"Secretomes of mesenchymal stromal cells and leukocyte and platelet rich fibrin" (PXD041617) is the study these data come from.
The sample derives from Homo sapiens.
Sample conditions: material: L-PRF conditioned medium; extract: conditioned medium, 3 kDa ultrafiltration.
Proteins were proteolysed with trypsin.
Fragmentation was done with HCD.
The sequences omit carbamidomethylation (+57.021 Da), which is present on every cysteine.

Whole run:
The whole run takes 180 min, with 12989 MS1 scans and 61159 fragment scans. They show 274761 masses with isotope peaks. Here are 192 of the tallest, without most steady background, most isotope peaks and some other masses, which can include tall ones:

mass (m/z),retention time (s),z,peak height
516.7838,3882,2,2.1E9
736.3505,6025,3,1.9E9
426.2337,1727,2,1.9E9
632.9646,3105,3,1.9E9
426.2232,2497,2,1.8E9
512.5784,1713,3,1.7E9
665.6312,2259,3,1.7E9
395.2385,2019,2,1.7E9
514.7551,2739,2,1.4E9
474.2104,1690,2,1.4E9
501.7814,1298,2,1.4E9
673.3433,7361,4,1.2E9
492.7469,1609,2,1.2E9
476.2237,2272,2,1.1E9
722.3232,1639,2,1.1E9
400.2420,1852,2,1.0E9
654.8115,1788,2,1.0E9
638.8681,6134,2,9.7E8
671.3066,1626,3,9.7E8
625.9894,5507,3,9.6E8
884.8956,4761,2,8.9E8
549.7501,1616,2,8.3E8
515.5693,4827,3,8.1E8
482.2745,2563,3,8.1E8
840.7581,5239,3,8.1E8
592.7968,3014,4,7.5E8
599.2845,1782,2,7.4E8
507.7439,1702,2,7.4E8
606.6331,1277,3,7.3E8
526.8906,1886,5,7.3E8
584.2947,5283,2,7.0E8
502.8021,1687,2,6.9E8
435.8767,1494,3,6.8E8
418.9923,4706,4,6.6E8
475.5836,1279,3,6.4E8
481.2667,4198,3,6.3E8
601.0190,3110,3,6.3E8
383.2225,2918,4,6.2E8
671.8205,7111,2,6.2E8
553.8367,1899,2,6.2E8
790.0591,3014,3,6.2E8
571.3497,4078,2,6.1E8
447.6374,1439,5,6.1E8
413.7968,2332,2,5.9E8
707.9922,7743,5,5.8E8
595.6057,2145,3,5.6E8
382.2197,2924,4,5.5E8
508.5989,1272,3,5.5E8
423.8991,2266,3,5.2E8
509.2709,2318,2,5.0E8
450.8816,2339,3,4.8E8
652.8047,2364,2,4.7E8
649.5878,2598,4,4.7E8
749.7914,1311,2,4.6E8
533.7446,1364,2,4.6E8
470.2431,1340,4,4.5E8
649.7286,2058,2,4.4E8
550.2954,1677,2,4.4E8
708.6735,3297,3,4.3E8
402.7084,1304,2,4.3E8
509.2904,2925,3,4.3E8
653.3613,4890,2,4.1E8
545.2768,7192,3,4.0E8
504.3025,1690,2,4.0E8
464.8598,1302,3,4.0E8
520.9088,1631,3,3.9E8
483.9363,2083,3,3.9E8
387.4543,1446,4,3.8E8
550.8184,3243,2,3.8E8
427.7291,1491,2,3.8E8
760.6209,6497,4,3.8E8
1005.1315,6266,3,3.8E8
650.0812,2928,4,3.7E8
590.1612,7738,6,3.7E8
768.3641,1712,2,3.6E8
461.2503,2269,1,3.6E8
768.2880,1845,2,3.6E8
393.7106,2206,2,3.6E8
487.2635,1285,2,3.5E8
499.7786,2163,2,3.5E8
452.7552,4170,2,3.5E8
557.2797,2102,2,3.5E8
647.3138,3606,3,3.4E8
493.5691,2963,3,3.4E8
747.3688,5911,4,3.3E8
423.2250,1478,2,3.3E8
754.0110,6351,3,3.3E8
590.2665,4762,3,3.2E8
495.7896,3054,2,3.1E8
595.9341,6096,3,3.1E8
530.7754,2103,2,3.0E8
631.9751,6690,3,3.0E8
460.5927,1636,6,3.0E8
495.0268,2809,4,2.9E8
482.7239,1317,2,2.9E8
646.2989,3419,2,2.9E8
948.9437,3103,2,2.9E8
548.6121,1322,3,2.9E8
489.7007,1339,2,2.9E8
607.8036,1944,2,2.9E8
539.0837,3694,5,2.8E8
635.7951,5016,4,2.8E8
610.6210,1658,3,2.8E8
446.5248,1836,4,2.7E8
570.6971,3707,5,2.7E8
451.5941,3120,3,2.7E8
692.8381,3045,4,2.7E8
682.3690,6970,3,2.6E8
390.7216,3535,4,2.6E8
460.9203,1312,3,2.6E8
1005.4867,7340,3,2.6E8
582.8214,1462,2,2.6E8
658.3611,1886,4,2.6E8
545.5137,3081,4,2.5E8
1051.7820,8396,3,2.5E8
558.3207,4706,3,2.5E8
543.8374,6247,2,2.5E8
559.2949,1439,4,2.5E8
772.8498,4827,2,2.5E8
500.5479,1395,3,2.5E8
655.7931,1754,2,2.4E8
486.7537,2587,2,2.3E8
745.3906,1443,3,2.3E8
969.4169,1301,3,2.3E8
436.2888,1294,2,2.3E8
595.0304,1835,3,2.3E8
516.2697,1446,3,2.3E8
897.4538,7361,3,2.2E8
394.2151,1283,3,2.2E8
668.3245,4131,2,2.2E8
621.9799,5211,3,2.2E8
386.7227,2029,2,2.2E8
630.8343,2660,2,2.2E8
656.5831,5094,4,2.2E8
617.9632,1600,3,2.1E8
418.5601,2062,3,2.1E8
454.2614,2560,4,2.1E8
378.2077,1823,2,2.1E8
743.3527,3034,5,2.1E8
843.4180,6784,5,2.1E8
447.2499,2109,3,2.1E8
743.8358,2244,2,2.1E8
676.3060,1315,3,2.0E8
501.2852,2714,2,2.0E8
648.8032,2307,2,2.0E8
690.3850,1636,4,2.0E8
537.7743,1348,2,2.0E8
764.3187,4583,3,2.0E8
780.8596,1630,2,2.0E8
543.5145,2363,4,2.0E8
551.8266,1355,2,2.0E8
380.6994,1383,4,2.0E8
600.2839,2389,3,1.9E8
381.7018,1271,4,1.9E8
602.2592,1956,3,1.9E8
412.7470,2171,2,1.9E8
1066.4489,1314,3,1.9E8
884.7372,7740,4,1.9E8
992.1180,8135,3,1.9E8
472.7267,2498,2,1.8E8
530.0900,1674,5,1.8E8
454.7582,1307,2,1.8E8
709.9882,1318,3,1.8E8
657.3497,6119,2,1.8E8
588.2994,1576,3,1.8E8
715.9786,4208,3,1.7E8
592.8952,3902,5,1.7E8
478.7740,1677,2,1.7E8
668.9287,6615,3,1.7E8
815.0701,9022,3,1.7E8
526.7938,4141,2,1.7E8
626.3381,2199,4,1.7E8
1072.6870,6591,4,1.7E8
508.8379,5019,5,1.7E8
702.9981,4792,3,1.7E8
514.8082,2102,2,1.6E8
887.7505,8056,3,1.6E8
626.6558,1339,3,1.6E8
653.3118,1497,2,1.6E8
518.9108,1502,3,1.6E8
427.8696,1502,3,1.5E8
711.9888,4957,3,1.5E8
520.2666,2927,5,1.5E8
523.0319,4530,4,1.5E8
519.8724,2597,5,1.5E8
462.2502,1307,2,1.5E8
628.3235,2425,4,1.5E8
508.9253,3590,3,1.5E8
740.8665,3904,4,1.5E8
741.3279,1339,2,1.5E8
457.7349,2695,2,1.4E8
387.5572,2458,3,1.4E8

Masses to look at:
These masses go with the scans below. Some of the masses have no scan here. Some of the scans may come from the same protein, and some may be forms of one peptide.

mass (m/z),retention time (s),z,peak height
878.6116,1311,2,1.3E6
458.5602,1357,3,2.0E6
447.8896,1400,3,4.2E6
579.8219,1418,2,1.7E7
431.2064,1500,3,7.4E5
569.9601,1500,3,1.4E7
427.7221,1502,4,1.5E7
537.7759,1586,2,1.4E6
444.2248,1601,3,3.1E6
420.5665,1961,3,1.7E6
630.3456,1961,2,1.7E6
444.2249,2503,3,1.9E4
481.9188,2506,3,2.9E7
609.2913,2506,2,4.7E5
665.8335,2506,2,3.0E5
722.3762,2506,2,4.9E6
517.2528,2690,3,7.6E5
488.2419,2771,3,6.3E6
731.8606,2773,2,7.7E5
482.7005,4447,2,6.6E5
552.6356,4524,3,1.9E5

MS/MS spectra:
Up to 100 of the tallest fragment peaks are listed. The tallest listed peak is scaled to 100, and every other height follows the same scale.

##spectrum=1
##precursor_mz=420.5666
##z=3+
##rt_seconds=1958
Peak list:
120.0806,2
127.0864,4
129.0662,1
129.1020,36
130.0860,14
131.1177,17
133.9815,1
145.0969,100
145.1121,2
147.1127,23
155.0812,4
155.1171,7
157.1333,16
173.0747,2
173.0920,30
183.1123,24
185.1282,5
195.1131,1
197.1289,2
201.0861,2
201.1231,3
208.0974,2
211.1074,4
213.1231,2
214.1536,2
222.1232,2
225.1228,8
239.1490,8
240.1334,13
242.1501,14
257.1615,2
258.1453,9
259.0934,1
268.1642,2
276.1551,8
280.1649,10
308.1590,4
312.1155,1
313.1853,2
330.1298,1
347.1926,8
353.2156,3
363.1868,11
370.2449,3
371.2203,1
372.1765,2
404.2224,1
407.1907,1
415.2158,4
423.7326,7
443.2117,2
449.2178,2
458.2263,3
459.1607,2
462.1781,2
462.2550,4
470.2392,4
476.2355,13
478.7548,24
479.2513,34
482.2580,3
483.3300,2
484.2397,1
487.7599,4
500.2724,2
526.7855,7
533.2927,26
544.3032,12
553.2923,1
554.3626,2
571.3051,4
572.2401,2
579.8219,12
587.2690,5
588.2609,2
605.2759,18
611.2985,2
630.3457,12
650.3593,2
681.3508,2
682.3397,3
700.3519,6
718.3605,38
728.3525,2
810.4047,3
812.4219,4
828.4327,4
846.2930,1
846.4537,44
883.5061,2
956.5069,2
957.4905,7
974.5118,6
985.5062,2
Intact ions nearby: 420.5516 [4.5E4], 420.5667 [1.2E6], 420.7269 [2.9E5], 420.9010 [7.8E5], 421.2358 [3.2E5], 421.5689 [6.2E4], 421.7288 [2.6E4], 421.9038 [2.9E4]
Best hit: TALQKLEEAEK (prob. 0.99)
Fragment annotation:
y1	147.1127
y2	276.1551
y3	347.1926
y4	476.2355
y5	605.2759
y6	718.3605
y7	846.4537
y7++	423.7326
y8	974.5118
y8++	487.7599
y9++	544.3032
y10++	579.8219
b2	173.0920
y1-H2O	129.1020
y1-NH3	130.0860
y2-H2O	258.1453
y4-H2O	458.2263
y5-H2O	587.2690
y6-H2O	700.3519
y7-NH3++	415.2158
y8-H2O	956.5069
y8-NH3	957.4905
y8-H2O++	478.7548
y8-NH3++	479.2513
y10-NH3++	571.3051
b2-H2O	155.0812
b3-H2O	268.1642
a2	145.0969
p++	630.3457
int(AL-CO)	157.1333
int(AL)	185.1282
int(EA)	201.0861
int(LQ-CO)	214.1536
int(LQ)	242.1501
int(QK)	257.1615
int(EE)	259.0934
int(ALQ)	313.1853
int(EEA)	330.1298
int(LQK)	370.2449
int(LEE)	372.1765
int(LEEA)	443.2117
int(LQKL)	483.3300
int(KLEE)	500.2724

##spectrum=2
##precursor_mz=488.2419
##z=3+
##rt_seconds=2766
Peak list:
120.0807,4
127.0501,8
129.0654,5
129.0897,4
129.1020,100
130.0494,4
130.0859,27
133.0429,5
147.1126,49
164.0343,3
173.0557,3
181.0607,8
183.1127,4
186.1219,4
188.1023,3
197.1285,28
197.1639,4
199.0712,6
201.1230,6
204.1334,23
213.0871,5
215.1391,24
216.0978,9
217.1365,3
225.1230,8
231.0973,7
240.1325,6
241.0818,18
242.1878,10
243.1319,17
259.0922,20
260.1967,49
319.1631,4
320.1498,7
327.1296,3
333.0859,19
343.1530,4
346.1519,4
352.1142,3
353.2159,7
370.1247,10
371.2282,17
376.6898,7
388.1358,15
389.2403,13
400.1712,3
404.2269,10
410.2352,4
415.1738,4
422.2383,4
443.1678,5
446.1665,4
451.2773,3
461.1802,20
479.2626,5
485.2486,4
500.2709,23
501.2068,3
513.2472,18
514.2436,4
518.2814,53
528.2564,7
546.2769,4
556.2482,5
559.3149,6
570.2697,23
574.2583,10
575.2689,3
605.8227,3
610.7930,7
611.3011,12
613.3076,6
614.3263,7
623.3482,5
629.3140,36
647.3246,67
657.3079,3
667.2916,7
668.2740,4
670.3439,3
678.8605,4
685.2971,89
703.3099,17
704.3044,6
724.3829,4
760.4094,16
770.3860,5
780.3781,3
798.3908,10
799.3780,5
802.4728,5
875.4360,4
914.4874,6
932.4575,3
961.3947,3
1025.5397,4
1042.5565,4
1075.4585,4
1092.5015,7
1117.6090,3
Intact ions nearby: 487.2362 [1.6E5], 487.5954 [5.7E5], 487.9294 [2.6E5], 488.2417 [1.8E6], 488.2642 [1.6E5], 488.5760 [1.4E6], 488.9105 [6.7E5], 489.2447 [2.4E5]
Best hit: ELKCGDLEEELK (prob. 0.99)
Fragment annotation:
y1	147.1126
y2	260.1967
y3	389.2403
y4	518.2814
y5	647.3246
y6	760.4094
y7	875.4360
y8	932.4575
y10++	610.7930
b2	243.1319
b3	371.2282
b6	703.3099
y1-H2O	129.1020
y1-NH3	130.0859
y2-H2O	242.1878
y4-H2O	500.2709
y5-H2O	629.3140
y9-NH3	1075.4585
b2-H2O	225.1230
b3-H2O	353.2159
b4-H2O	513.2472
b5-H2O	570.2697
b6-H2O	685.2971
b6-H2O++	343.1530
a2	215.1391
int(GD)	173.0557
int(EE-CO)	231.0973
int(EE-H2O)	241.0818
int(EE)	259.0922
int(CGD)	333.0859
int(KCG)	346.1519
int(EEE-H2O)	370.1247
int(EEE)	388.1358
int(KCGD)	461.1802
immonium C(cam)	133.0429

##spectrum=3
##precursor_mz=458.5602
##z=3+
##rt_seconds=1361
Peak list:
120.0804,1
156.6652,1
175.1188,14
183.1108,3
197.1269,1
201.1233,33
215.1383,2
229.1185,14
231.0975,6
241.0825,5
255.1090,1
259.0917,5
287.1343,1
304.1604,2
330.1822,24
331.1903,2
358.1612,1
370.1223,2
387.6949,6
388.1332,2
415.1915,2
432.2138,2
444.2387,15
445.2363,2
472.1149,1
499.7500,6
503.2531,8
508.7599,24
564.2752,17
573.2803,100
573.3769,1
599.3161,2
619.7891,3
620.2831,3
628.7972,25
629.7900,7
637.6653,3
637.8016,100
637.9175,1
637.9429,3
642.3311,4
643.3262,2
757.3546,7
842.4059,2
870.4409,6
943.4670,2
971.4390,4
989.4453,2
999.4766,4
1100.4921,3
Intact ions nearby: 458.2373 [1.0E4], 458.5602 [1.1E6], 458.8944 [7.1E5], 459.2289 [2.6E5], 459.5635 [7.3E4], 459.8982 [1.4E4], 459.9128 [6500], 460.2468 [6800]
Best hit: VEEELDRAQER (prob. 0.99)
Fragment annotation:
y1	175.1188
y2	304.1604
y3	432.2138
y4	503.2531
y5++	330.1822
y6++	387.6949
y7++	444.2387
y8++	508.7599
y9++	573.2803
y10++	637.8016
b2	229.1185
b3	358.1612
y2-NH3	287.1343
y3-NH3	415.1915
y5-NH3	642.3311
y6-NH3	757.3546
y7-NH3	870.4409
y8-NH3	999.4766
y8-H2O++	499.7500
y9-H2O++	564.2752
y10-H2O++	628.7972
a2	201.1233
int(EE-CO)	231.0975
int(EE-H2O)	241.0825
int(EE)	259.0917
int(EEE-H2O)	370.1223
int(EEE)	388.1332

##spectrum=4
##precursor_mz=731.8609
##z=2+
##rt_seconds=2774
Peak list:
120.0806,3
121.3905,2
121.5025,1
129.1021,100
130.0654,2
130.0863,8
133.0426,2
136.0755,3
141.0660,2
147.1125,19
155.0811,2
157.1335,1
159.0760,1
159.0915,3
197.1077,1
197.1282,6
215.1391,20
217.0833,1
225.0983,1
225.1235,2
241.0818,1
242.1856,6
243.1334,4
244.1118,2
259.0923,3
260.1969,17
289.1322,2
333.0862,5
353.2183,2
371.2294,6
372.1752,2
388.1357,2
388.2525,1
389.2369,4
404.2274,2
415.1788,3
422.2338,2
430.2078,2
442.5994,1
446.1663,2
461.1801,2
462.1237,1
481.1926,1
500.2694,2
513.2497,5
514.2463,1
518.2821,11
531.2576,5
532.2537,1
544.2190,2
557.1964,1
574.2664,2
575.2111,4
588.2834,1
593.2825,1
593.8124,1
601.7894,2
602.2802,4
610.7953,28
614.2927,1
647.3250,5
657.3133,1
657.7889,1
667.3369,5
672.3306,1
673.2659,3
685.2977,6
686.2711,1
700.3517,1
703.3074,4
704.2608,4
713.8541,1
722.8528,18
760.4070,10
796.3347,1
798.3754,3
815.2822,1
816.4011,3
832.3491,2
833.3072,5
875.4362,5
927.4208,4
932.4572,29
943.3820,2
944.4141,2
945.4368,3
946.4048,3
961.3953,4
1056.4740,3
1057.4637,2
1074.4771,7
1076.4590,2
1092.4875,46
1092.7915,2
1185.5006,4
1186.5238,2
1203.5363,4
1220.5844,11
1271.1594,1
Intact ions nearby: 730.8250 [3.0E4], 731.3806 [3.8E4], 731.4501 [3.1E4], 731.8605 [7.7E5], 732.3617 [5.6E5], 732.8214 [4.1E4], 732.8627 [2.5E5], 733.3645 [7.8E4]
The same neutral mass as scan 2, at another charge and at about the same time. The peaks in common include scan 2's y2, y3, y4, y5, y6, y7, y8 and y10++.
Best hit: ELKCGDLEEELK (prob. 0.99)
Fragment annotation:
y1	147.1125
y2	260.1969
y3	389.2369
y4	518.2821
y5	647.3250
y6	760.4070
y7	875.4362
y8	932.4572
y9	1092.4875
y10	1220.5844
y10++	610.7953
y11++	667.3369
b2	243.1334
b3	371.2294
b4	531.2576
b5	588.2834
b6	703.3074
b8	945.4368
b9	1074.4771
y1-H2O	129.1021
y1-NH3	130.0863
y2-H2O	242.1856
y4-H2O	500.2694
y10-H2O++	601.7894
y10-NH3++	602.2802
b2-H2O	225.1235
b3-H2O	353.2183
b4-H2O	513.2497
b6-H2O	685.2977
b7-H2O	798.3754
b8-H2O	927.4208
b9-H2O	1056.4740
b10-H2O	1185.5006
a2	215.1391
p-H2O++	722.8528
int(EE-H2O)	241.0818
int(EE)	259.0923
int(KC)	289.1322
int(CGD)	333.0862
int(LEE)	372.1752
int(EEE)	388.1357
int(KCGD)	461.1801
immonium C(cam)	133.0426

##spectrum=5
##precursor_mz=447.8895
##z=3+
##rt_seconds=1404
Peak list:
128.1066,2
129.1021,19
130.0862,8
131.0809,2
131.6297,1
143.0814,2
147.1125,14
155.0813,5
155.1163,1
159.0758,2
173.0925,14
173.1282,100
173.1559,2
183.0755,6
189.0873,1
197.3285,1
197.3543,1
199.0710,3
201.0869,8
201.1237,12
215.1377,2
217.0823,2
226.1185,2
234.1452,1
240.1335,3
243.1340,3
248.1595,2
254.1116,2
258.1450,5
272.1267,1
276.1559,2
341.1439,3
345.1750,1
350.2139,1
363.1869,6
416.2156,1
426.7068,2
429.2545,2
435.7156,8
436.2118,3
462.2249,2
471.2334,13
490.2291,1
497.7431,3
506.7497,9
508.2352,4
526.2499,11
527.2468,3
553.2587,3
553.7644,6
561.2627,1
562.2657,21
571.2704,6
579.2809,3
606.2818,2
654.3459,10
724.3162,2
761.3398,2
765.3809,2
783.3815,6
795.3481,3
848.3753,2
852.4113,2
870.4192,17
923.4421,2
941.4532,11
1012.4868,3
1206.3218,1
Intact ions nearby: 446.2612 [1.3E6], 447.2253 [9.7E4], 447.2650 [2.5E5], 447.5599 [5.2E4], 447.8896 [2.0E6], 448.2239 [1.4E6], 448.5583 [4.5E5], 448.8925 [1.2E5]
Best hit: SLEAASEKYSEK (prob. 0.99)
Fragment annotation:
y1	147.1125
y2	276.1559
y3	363.1869
y4	526.2499
y5	654.3459
y6	783.3815
y7	870.4192
y7++	435.7156
y8	941.4532
y8++	471.2334
y9	1012.4868
y9++	506.7497
y10++	571.2704
b2	201.1237
y1-H2O	129.1021
y1-NH3	130.0862
y2-H2O	258.1450
y3-H2O	345.1750
y3-H2O++	173.0925
y4-H2O	508.2352
y6-H2O	765.3809
y7-H2O	852.4113
y7-H2O++	426.7068
y8-H2O	923.4421
y8-H2O++	462.2249
y9-H2O++	497.7431
y10-H2O++	562.2657
a2	173.1282
int(AS-CO)	131.0809
int(AA)	143.0814
int(AS)	159.0758
int(EA-H2O)	183.0755
int(SE-CO)	189.0873
int(SE-H2O)	199.0710
int(EA)	201.0869
int(LE-CO)	215.1377
int(SE)	217.0823
int(LE)	243.1340
int(ASEK)	416.2156

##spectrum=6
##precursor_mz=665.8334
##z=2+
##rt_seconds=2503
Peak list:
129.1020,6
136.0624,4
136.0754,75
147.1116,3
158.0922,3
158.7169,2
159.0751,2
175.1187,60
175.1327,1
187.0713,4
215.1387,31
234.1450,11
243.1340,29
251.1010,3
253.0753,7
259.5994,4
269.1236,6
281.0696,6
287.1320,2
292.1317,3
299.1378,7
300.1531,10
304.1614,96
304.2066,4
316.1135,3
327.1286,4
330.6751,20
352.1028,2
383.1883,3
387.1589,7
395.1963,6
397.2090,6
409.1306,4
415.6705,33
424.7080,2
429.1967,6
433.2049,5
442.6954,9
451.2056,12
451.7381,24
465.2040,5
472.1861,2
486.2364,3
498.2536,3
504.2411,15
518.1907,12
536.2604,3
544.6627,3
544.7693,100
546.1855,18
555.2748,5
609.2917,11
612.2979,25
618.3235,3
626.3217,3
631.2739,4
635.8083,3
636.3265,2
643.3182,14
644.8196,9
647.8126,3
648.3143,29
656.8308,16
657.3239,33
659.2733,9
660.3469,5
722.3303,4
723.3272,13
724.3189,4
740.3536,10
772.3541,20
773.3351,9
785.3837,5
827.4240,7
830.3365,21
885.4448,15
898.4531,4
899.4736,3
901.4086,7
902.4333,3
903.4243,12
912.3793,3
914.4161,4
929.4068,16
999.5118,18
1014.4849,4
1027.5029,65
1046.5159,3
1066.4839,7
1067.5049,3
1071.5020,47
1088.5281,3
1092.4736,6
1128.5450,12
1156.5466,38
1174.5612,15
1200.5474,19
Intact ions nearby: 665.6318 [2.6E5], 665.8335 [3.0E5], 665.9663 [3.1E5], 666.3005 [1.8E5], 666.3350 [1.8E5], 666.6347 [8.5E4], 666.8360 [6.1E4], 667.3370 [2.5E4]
Best hit: LEGELERAEER (prob. 0.99)
Fragment annotation:
y1	175.1187
y2	304.1614
y3	433.2049
y4	504.2411
y5	660.3469
y5++	330.6751
y6++	395.1963
y7++	451.7381
y9	1088.5281
y9++	544.7693
y10++	609.2917
b2	243.1340
b3	300.1531
b4	429.1967
b7	827.4240
b9	1027.5029
b10	1156.5466
y1-NH3	158.0922
y2-NH3	287.1320
y5-NH3	643.3182
y6-NH3	772.3541
y7-NH3	885.4448
y8-NH3	1014.4849
y9-NH3	1071.5020
y9-NH3++	536.2604
y10-NH3	1200.5474
a2	215.1387
a9	999.5118
a10	1128.5450
p-H2O++	656.8308
p-NH3++	657.3239
int(EG-CO)	159.0751
int(EG)	187.0713
int(EGE)	316.1135

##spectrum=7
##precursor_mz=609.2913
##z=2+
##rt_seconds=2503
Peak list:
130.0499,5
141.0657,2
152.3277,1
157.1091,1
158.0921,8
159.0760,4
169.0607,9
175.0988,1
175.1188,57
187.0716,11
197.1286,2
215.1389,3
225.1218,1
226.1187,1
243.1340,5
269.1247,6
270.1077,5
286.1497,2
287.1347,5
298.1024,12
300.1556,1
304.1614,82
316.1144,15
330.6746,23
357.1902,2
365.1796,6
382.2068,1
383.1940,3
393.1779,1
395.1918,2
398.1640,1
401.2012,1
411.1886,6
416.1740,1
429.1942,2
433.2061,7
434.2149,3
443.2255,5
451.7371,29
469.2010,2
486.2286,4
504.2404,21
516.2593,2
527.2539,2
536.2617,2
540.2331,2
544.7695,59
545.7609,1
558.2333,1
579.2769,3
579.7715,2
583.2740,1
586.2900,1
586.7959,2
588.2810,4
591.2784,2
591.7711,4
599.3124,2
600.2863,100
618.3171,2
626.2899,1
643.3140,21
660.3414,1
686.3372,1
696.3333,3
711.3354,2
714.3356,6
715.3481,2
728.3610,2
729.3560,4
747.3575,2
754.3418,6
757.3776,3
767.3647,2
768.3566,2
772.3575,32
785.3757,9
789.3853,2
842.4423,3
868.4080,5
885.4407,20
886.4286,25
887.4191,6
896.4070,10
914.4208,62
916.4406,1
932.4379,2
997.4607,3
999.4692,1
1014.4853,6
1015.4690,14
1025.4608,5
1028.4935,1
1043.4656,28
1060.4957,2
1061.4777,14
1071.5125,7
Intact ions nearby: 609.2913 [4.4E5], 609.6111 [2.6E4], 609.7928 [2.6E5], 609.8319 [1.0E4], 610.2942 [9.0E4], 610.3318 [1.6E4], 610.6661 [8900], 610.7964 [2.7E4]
Compared with scan 6, the neutral mass is about 113.08 Da lighter. The two peak together, so the shorter may have broken off the longer in the ion source. The peaks in common include scan 6's y2, y3, y4, y5, y5++, y6++, y7++ and y9++. Shifted by that mass: that scan's b3 to 187.0716 (b2 here), b4 to 316.1144 (b3 here), b7 to 714.3356 (b6 here), b9 to 914.4208 (b8 here), b10 to 1043.4656 (b9 here).
Best hit: EGELERAEER (prob. 0.99)
Fragment annotation:
y1	175.1188
y2	304.1614
y3	433.2061
y4	504.2404
y5	660.3414
y5++	330.6746
y6	789.3853
y6++	395.1918
y7++	451.7371
y8++	516.2593
y9++	544.7695
b2	187.0716
b3	316.1144
b4	429.1942
b5	558.2333
b6	714.3356
b7	785.3757
b8	914.4208
b9	1043.4656
y1-H2O	157.1091
y1-NH3	158.0921
y2-H2O	286.1497
y2-NH3	287.1347
y3-NH3	416.1740
y4-H2O	486.2286
y5-NH3	643.3140
y6-NH3	772.3575
y7-NH3	885.4407
y7-NH3++	443.2255
y8-NH3	1014.4853
y9-NH3	1071.5125
y9-NH3++	536.2617
b2-H2O	169.0607
b3-H2O	298.1024
b4-H2O	411.1886
b5-H2O	540.2331
b6-H2O	696.3333
b7-H2O	767.3647
b7-NH3	768.3566
b8-H2O	896.4070
b9-H2O	1025.4608
a2	159.0760
a4	401.2012
a7	757.3776
a8	886.4286
a9	1015.4690
p-H2O++	600.2863
int(EL-CO)	215.1389
int(EL-H2O)	225.1218
int(EL)	243.1340
int(GEL)	300.1556
int(ERA)	357.1902

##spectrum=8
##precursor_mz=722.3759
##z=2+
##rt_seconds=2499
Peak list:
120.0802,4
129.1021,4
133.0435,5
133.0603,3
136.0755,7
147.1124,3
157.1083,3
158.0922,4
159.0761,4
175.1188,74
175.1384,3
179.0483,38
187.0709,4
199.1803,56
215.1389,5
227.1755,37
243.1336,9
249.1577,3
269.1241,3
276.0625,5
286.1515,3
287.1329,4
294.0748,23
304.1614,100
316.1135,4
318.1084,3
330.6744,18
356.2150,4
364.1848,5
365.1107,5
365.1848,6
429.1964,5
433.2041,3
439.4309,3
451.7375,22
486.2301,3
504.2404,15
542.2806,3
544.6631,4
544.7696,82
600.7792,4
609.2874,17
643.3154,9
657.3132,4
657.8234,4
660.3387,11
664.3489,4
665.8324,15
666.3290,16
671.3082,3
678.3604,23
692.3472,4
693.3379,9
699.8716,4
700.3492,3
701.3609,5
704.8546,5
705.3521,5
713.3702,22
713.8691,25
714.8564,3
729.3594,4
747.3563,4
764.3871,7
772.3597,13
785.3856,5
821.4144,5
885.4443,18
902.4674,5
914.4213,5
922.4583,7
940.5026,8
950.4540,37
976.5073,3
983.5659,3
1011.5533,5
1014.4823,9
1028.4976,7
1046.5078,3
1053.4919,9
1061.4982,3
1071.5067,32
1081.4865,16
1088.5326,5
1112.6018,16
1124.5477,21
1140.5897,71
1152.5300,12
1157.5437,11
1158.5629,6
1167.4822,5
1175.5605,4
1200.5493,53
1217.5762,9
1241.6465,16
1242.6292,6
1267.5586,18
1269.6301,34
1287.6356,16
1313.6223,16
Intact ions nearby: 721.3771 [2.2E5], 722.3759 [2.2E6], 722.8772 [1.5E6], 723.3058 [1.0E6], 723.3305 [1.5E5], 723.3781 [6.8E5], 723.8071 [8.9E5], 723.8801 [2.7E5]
Against scan 6, the neutral mass is about 113.09 Da heavier. The two peak together, so the shorter may have broken off the longer in the ion source. The peaks in common include that scan's y2, y3, y4, y5, y7++, y9, y9++ and y10++. Moved by the same mass: that scan's b2 to 356.2150 (b3 here), b4 to 542.2806 (b5 here), b7 to 940.5026 (b8 here), b9 to 1140.5897 (b10 here), b10 to 1269.6301 (b11 here).
Best hit: ILEGELERAEER (prob. 0.99)
Fragment annotation:
y1	175.1188
y2	304.1614
y3	433.2041
y4	504.2404
y5	660.3387
y7	902.4674
y7++	451.7375
y9	1088.5326
y9++	544.7696
y10	1217.5762
y10++	609.2874
y11++	665.8324
b2	227.1755
b3	356.2150
b5	542.2806
b8	940.5026
b9	1011.5533
b10	1140.5897
b11	1269.6301
y1-H2O	157.1083
y1-NH3	158.0922
y2-H2O	286.1515
y2-NH3	287.1329
y4-H2O	486.2301
y5-NH3	643.3154
y6-NH3	772.3597
y7-NH3	885.4443
y8-NH3	1014.4823
y9-NH3	1071.5067
y10-NH3	1200.5493
y10-NH3++	600.7792
y11-NH3	1313.6223
y11-NH3++	657.3132
a2	199.1803
p-H2O++	713.3702
int(EG-CO)	159.0761
int(EG)	187.0709
int(LE-CO)	215.1389
int(LE)	243.1336
int(EGE)	316.1135
int(LEGE)	429.1964
y11++ M+1	666.3290
p-H2O++ M+1	713.8691

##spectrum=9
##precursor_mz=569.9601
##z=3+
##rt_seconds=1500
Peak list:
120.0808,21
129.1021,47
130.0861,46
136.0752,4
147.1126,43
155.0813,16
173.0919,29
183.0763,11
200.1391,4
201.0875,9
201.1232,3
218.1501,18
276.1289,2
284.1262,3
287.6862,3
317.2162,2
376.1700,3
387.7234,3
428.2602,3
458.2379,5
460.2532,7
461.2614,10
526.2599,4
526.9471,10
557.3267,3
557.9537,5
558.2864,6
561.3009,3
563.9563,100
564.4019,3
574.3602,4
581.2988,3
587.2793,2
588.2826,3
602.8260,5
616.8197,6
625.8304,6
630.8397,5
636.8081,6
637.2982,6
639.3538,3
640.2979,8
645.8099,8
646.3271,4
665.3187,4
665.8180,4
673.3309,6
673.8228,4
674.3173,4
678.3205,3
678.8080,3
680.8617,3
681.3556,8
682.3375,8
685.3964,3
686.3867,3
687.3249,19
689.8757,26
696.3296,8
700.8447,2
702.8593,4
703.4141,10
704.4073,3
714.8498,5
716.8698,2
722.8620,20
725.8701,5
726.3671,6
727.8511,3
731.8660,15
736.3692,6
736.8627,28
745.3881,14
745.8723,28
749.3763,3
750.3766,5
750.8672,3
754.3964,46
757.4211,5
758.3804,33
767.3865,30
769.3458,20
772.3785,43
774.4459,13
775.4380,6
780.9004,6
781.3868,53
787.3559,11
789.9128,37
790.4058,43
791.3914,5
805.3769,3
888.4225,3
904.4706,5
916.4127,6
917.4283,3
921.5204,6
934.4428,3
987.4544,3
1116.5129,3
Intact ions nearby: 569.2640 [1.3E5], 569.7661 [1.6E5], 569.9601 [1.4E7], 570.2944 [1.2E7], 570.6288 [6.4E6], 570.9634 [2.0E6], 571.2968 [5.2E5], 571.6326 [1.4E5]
Best hit: EAETRAEFAERTVAK (prob. 0.99)
Fragment annotation:
y1	147.1126
y2	218.1501
y3	317.2162
y5	574.3602
y5++	287.6862
y6	703.4141
y7	774.4459
y7++	387.7234
y8	921.5204
y8++	461.2614
y10++	561.3009
y11++	639.3538
y12++	689.8757
y12+++	460.2532
y13++	754.3964
y14++	789.9128
y14+++	526.9471
b2	201.0875
b5	587.2793
b7	787.3559
b8	934.4428
b11++	645.8099
b12++	696.3296
b13++	745.8723
b14++	781.3868
y1-H2O	129.1021
y1-NH3	130.0861
y2-H2O	200.1391
y2-NH3	201.1232
y6-H2O	685.3964
y6-NH3	686.3867
y7-NH3	757.4211
y11-NH3++	630.8397
y12-H2O++	680.8617
y12-NH3++	681.3556
y13-H2O++	745.3881
y14-H2O++	780.9004
b2-H2O	183.0763
b6-H2O	640.2979
b7-H2O	769.3458
b8-H2O	916.4127
b9-H2O	987.4544
b10-H2O	1116.5129
b11-H2O++	636.8081
b11-NH3++	637.2982
b12-H2O++	687.3249
b13-H2O++	736.8627
b14-H2O++	772.3785
a2	173.0919
p-H2O+++	563.9563
int(RTVA)	428.2602
int(AETR)	458.2379
immonium F	120.0808

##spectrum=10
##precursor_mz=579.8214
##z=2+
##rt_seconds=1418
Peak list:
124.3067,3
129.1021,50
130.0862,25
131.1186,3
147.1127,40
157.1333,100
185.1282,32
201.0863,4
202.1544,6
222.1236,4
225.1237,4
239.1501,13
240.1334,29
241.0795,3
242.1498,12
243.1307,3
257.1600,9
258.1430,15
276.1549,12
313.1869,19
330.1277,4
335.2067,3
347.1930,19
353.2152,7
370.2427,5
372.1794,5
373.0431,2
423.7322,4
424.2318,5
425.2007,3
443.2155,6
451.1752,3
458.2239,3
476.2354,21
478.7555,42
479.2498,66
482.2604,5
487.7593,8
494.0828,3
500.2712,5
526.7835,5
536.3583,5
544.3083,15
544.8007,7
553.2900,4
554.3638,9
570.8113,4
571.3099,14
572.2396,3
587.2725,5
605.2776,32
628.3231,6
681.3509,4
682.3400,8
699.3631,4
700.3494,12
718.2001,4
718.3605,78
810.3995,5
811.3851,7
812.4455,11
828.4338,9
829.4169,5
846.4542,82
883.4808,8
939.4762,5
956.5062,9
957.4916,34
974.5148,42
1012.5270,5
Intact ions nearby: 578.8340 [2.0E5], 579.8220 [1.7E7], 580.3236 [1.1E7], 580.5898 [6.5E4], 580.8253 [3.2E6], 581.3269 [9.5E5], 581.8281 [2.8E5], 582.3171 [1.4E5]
Against scan 1, this peptide measures about 101.05 Da lighter. Shared peaks include that scan's y4, y5, y6, y7, y7++, y8, y8++ and y9++.
Best hit: ALQKLEEAEK (prob. 0.99)
Fragment annotation:
y1	147.1127
y2	276.1549
y3	347.1930
y4	476.2354
y5	605.2776
y6	718.3605
y7	846.4542
y7++	423.7322
y8	974.5148
y8++	487.7593
y9++	544.3083
b2	185.1282
b3	313.1869
b5	554.3638
b7	812.4455
b8	883.4808
b9	1012.5270
y1-H2O	129.1021
y1-NH3	130.0862
y2-H2O	258.1430
y4-H2O	458.2239
y5-H2O	587.2725
y6-H2O	700.3494
y8-H2O	956.5062
y8-NH3	957.4916
y8-H2O++	478.7555
y8-NH3++	479.2498
b5-H2O	536.3583
a2	157.1333
p-H2O++	570.8113
p-NH3++	571.3099
int(EA)	201.0863
int(LQ)	242.1498
int(QK)	257.1600
int(EEA)	330.1277
int(LQK)	370.2427
int(LEEA)	443.2155
int(KLEE)	500.2712

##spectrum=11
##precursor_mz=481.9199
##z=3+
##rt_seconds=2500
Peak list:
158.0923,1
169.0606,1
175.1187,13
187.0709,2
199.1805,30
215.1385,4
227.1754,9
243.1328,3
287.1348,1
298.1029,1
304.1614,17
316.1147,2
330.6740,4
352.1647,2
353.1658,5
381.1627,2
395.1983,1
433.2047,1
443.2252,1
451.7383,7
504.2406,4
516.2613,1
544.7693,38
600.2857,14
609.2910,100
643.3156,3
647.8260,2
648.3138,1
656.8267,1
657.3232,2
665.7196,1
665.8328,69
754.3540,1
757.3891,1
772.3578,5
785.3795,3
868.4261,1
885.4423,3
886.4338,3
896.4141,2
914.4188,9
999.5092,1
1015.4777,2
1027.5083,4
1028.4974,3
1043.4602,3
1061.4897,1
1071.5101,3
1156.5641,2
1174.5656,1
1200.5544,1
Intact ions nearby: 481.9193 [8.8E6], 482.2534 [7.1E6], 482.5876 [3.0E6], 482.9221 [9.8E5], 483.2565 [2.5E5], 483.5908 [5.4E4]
The same neutral mass as scan 8, at another charge and at about the same time. The peaks in common include scan 8's y1, y2, y3, y4, y7++, y9++, y10++ and y11++.
Best hit: ILEGELERAEER (prob. 0.99)
Fragment annotation:
y1	175.1187
y2	304.1614
y3	433.2047
y4	504.2406
y5++	330.6740
y6++	395.1983
y7++	451.7383
y8++	516.2613
y9++	544.7693
y10++	609.2910
y11++	665.8328
b2	227.1754
y1-NH3	158.0923
y2-NH3	287.1348
y5-NH3	643.3156
y6-NH3	772.3578
y7-NH3	885.4423
y7-NH3++	443.2252
y9-NH3	1071.5101
y10-NH3	1200.5544
y10-H2O++	600.2857
y11-H2O++	656.8267
y11-NH3++	657.3232
a2	199.1805
int(EG-H2O)	169.0606
int(EG)	187.0709
int(LE-CO)	215.1385
int(LE)	243.1328
int(EGE-H2O)	298.1029
int(EGE)	316.1147

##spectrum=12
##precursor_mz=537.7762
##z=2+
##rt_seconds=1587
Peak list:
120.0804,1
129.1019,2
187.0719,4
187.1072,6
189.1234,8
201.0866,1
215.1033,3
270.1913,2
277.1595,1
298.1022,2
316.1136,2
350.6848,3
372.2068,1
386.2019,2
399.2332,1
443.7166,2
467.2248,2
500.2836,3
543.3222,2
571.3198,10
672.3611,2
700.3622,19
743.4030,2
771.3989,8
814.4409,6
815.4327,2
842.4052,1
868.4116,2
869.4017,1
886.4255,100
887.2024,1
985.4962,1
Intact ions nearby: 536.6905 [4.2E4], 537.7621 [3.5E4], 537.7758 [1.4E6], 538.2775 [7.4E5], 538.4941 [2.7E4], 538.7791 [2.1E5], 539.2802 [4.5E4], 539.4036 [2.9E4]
Best hit: LRETAEADVA (prob. 0.99)
Fragment annotation:
y2	189.1234
b2	270.1913
b3	399.2332
b4	500.2836
b5	571.3198
b6	700.3622
b6++	350.6848
b7	771.3989
b7++	386.2019
b8	886.4255
b8++	443.7166
b9	985.4962
b5-H2O++	277.1595
b8-H2O	868.4116
b8-NH3	869.4017
a5	543.3222
a7	743.4030
int(AD)	187.0719
int(DV-CO)	187.1072
int(AE)	201.0866
int(DV)	215.1033
int(EAD-H2O)	298.1022
int(EAD)	316.1136

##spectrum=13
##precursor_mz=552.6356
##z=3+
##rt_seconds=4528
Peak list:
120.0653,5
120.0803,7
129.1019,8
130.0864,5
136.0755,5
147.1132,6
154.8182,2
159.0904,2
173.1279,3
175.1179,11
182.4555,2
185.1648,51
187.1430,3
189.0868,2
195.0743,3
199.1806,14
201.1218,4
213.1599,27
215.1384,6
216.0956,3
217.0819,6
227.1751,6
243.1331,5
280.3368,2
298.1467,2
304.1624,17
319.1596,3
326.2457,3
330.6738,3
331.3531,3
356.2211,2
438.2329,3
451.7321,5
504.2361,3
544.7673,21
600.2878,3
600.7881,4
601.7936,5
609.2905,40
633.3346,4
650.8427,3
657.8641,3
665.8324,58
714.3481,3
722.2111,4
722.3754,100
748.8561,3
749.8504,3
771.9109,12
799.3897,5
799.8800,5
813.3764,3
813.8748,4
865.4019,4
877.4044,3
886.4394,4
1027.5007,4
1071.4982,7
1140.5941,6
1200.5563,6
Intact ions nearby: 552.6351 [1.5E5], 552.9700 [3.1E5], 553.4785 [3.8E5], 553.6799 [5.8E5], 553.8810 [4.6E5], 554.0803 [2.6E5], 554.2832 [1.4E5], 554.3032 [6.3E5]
Compared with scan 11, the neutral mass is about 212.15 Da heavier. Recurring here: scan 11's y1, y2, y4, y5++, y7++, y9++, y10++ and y11++.
Best hit: LVILEGELERAEER (prob. 0.99)
Fragment annotation:
y1	175.1179
y2	304.1624
y4	504.2361
y5++	330.6738
y7++	451.7321
y9++	544.7673
y10++	609.2905
y11++	665.8324
y12++	722.3754
y13++	771.9109
b2	213.1599
b3	326.2457
y9-NH3	1071.4982
y10-NH3	1200.5563
y10-H2O++	600.2878
y10-NH3++	600.7881
a2	185.1648
int(IL-CO)	199.1806
int(LE-CO)	215.1384
int(IL)	227.1751
int(LE)	243.1331

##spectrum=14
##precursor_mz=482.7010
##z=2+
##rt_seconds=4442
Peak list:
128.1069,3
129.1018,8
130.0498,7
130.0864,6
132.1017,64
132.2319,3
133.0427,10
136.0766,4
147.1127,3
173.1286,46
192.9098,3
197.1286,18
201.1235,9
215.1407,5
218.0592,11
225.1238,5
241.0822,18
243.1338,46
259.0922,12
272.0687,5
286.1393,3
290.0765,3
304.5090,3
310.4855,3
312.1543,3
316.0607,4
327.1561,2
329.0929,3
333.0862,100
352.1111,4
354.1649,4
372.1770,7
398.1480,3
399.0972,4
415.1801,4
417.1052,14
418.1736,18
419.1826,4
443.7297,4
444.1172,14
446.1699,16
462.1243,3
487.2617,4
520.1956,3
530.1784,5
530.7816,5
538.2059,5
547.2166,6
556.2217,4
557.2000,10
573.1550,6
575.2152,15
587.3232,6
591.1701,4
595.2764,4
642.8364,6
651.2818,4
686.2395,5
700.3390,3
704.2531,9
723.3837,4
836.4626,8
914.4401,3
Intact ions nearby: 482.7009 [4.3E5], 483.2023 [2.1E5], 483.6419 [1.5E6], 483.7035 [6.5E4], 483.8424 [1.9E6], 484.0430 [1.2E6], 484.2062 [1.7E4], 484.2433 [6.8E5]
Best hit: CGDLEEEL (prob. 0.99)
Fragment annotation:
y1	132.1017
b2	218.0592
b3	333.0862
b4	446.1699
b5	575.2152
b6	704.2531
y2-H2O	243.1338
y3-H2O	372.1770
b5-H2O	557.2000
b6-H2O	686.2395
a1	133.0427
a4	418.1736
a5	547.2166
int(EE-H2O)	241.0822
int(EE)	259.0922
int(GDL)	286.1393
int(GDLE)	415.1801

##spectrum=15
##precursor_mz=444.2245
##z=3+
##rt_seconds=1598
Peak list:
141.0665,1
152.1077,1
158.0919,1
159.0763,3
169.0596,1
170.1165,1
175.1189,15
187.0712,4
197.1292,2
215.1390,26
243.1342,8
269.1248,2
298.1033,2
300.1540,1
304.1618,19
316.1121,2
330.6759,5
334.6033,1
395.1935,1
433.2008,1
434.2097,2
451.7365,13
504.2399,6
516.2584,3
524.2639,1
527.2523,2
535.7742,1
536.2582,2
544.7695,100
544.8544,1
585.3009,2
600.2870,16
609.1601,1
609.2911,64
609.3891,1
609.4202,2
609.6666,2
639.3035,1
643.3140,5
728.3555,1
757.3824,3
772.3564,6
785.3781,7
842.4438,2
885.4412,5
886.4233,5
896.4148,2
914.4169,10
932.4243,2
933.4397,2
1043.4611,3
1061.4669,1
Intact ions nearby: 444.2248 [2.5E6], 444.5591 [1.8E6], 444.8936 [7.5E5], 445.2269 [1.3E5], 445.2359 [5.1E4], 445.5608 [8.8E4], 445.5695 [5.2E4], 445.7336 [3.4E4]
The same neutral mass as scan 6, at another charge, but 15 min earlier. The peaks in common include scan 6's y2, y3, y4, y5++, y6++, y7++, y9++ and y10++.
Best hit: LEGELERAEER (prob. 0.99)
Fragment annotation:
y1	175.1189
y2	304.1618
y3	433.2008
y4	504.2399
y5++	330.6759
y6++	395.1935
y7++	451.7365
y8++	516.2584
y9++	544.7695
y10++	609.2911
b2	243.1342
b3	300.1540
y1-NH3	158.0919
y5-NH3	643.3140
y6-NH3	772.3564
y7-NH3	885.4412
y9-NH3++	536.2582
y10-H2O++	600.2870
b5-H2O	524.2639
a2	215.1390
int(EG-CO)	159.0763
int(EG-H2O)	169.0596
int(EG)	187.0712
int(EGE-H2O)	298.1033
int(EGE)	316.1121

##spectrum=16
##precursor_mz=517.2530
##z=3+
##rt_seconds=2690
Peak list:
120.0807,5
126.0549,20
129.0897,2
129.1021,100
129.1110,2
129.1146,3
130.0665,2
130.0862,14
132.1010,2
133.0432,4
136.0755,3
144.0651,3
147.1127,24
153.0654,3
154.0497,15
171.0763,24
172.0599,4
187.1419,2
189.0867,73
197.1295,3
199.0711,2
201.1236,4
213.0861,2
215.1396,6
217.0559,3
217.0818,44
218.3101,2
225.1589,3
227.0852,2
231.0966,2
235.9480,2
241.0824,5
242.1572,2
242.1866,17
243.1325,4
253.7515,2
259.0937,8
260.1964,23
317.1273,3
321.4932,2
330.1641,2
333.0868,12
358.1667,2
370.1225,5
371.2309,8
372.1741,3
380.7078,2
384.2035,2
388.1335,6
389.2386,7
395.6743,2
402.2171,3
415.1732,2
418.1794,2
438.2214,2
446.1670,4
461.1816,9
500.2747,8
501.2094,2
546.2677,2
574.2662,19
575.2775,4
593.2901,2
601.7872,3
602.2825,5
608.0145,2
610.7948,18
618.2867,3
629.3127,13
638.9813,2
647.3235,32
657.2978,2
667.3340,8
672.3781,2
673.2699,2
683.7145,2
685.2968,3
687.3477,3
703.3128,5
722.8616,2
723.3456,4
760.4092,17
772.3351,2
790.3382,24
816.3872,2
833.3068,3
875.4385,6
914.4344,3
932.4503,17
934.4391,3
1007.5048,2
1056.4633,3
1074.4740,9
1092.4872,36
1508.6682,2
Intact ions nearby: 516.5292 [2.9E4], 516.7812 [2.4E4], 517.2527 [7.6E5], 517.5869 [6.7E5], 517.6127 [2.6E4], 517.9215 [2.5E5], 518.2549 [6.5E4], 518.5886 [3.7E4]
Compared with scan 4, the neutral mass is about 87.03 Da heavier. Shared peaks include scan 4's y3, y5, y6, y7, y8, y9, y10++ and y11++. Shifted by that mass: that scan's b2 to 330.1641 (b3 here), b4 to 618.2867 (b5 here), b6 to 790.3382 (b7 here).
Best hit: SELKCGDLEEELK (prob. 0.99)
Fragment annotation:
y1	147.1127
y2	260.1964
y3	389.2386
y5	647.3235
y6	760.4092
y6++	380.7078
y7	875.4385
y7++	438.2214
y8	932.4503
y9	1092.4872
y10++	610.7948
y11++	667.3340
b2	217.0818
b3	330.1641
b5	618.2867
b7	790.3382
b7++	395.6743
y1-H2O	129.1021
y1-NH3	130.0862
y2-H2O	242.1866
y3-H2O	371.2309
y4-H2O	500.2747
y5-H2O	629.3127
y9-H2O	1074.4740
y10-H2O++	601.7872
y10-NH3++	602.2825
y12-NH3++	723.3456
b2-H2O	199.0711
b6-H2O	657.2978
b7-H2O	772.3351
a2	189.0867
int(EL-CO)	215.1396
int(EE-CO)	231.0966
int(EE-H2O)	241.0824
int(EL)	243.1325
int(EE)	259.0937
int(CGD)	333.0868
int(EEE-H2O)	370.1225
int(LEE)	372.1741
int(EEE)	388.1335
int(LKC)	402.2171
int(CGDL)	446.1670
int(KCGD)	461.1816
immonium C(cam)	133.0432

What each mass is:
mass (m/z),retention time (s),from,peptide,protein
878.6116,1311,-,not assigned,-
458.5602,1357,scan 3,VEEELDRAQER,TPM4 (or a close relative)
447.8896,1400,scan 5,SLEAASEKYSEK,TPM4
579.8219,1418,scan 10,ALQKLEEAEK,TPM4 (or a close relative)
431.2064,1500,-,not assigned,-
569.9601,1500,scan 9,EAETRAEFAERTVAK,TPM4
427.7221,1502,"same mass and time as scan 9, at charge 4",EAETRAEFAERTVAK,TPM4
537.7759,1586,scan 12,LRETAEADVA,a variant or close relative of TPM4
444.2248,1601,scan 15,LEGELERAEER,TPM4
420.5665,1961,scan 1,TALQKLEEAEK,TPM4 (or a close relative)
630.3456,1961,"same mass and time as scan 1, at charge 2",TALQKLEEAEK,TPM4 (or a close relative)
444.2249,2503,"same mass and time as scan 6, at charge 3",LEGELERAEER,TPM4
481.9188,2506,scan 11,ILEGELERAEER,TPM4
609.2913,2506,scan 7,EGELERAEER,TPM4
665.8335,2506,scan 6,LEGELERAEER,TPM4
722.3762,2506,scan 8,ILEGELERAEER,TPM4
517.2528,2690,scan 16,SELKCGDLEEELK,TPM4
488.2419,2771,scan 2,ELKCGDLEEELK,TPM4
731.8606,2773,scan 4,ELKCGDLEEELK,TPM4
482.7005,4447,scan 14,CGDLEEEL,TPM4 (or a close relative)
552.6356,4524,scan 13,LVILEGELERAEER,TPM4

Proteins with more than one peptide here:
- Scans 1, 2, 3, 4, 5, 6, 7, 8, 9, 10, 11, 12, 13, 14, 15 and 16: 13 peptides of Tropomyosin alpha-4 chain (TPM4, P67936) or of its close relatives.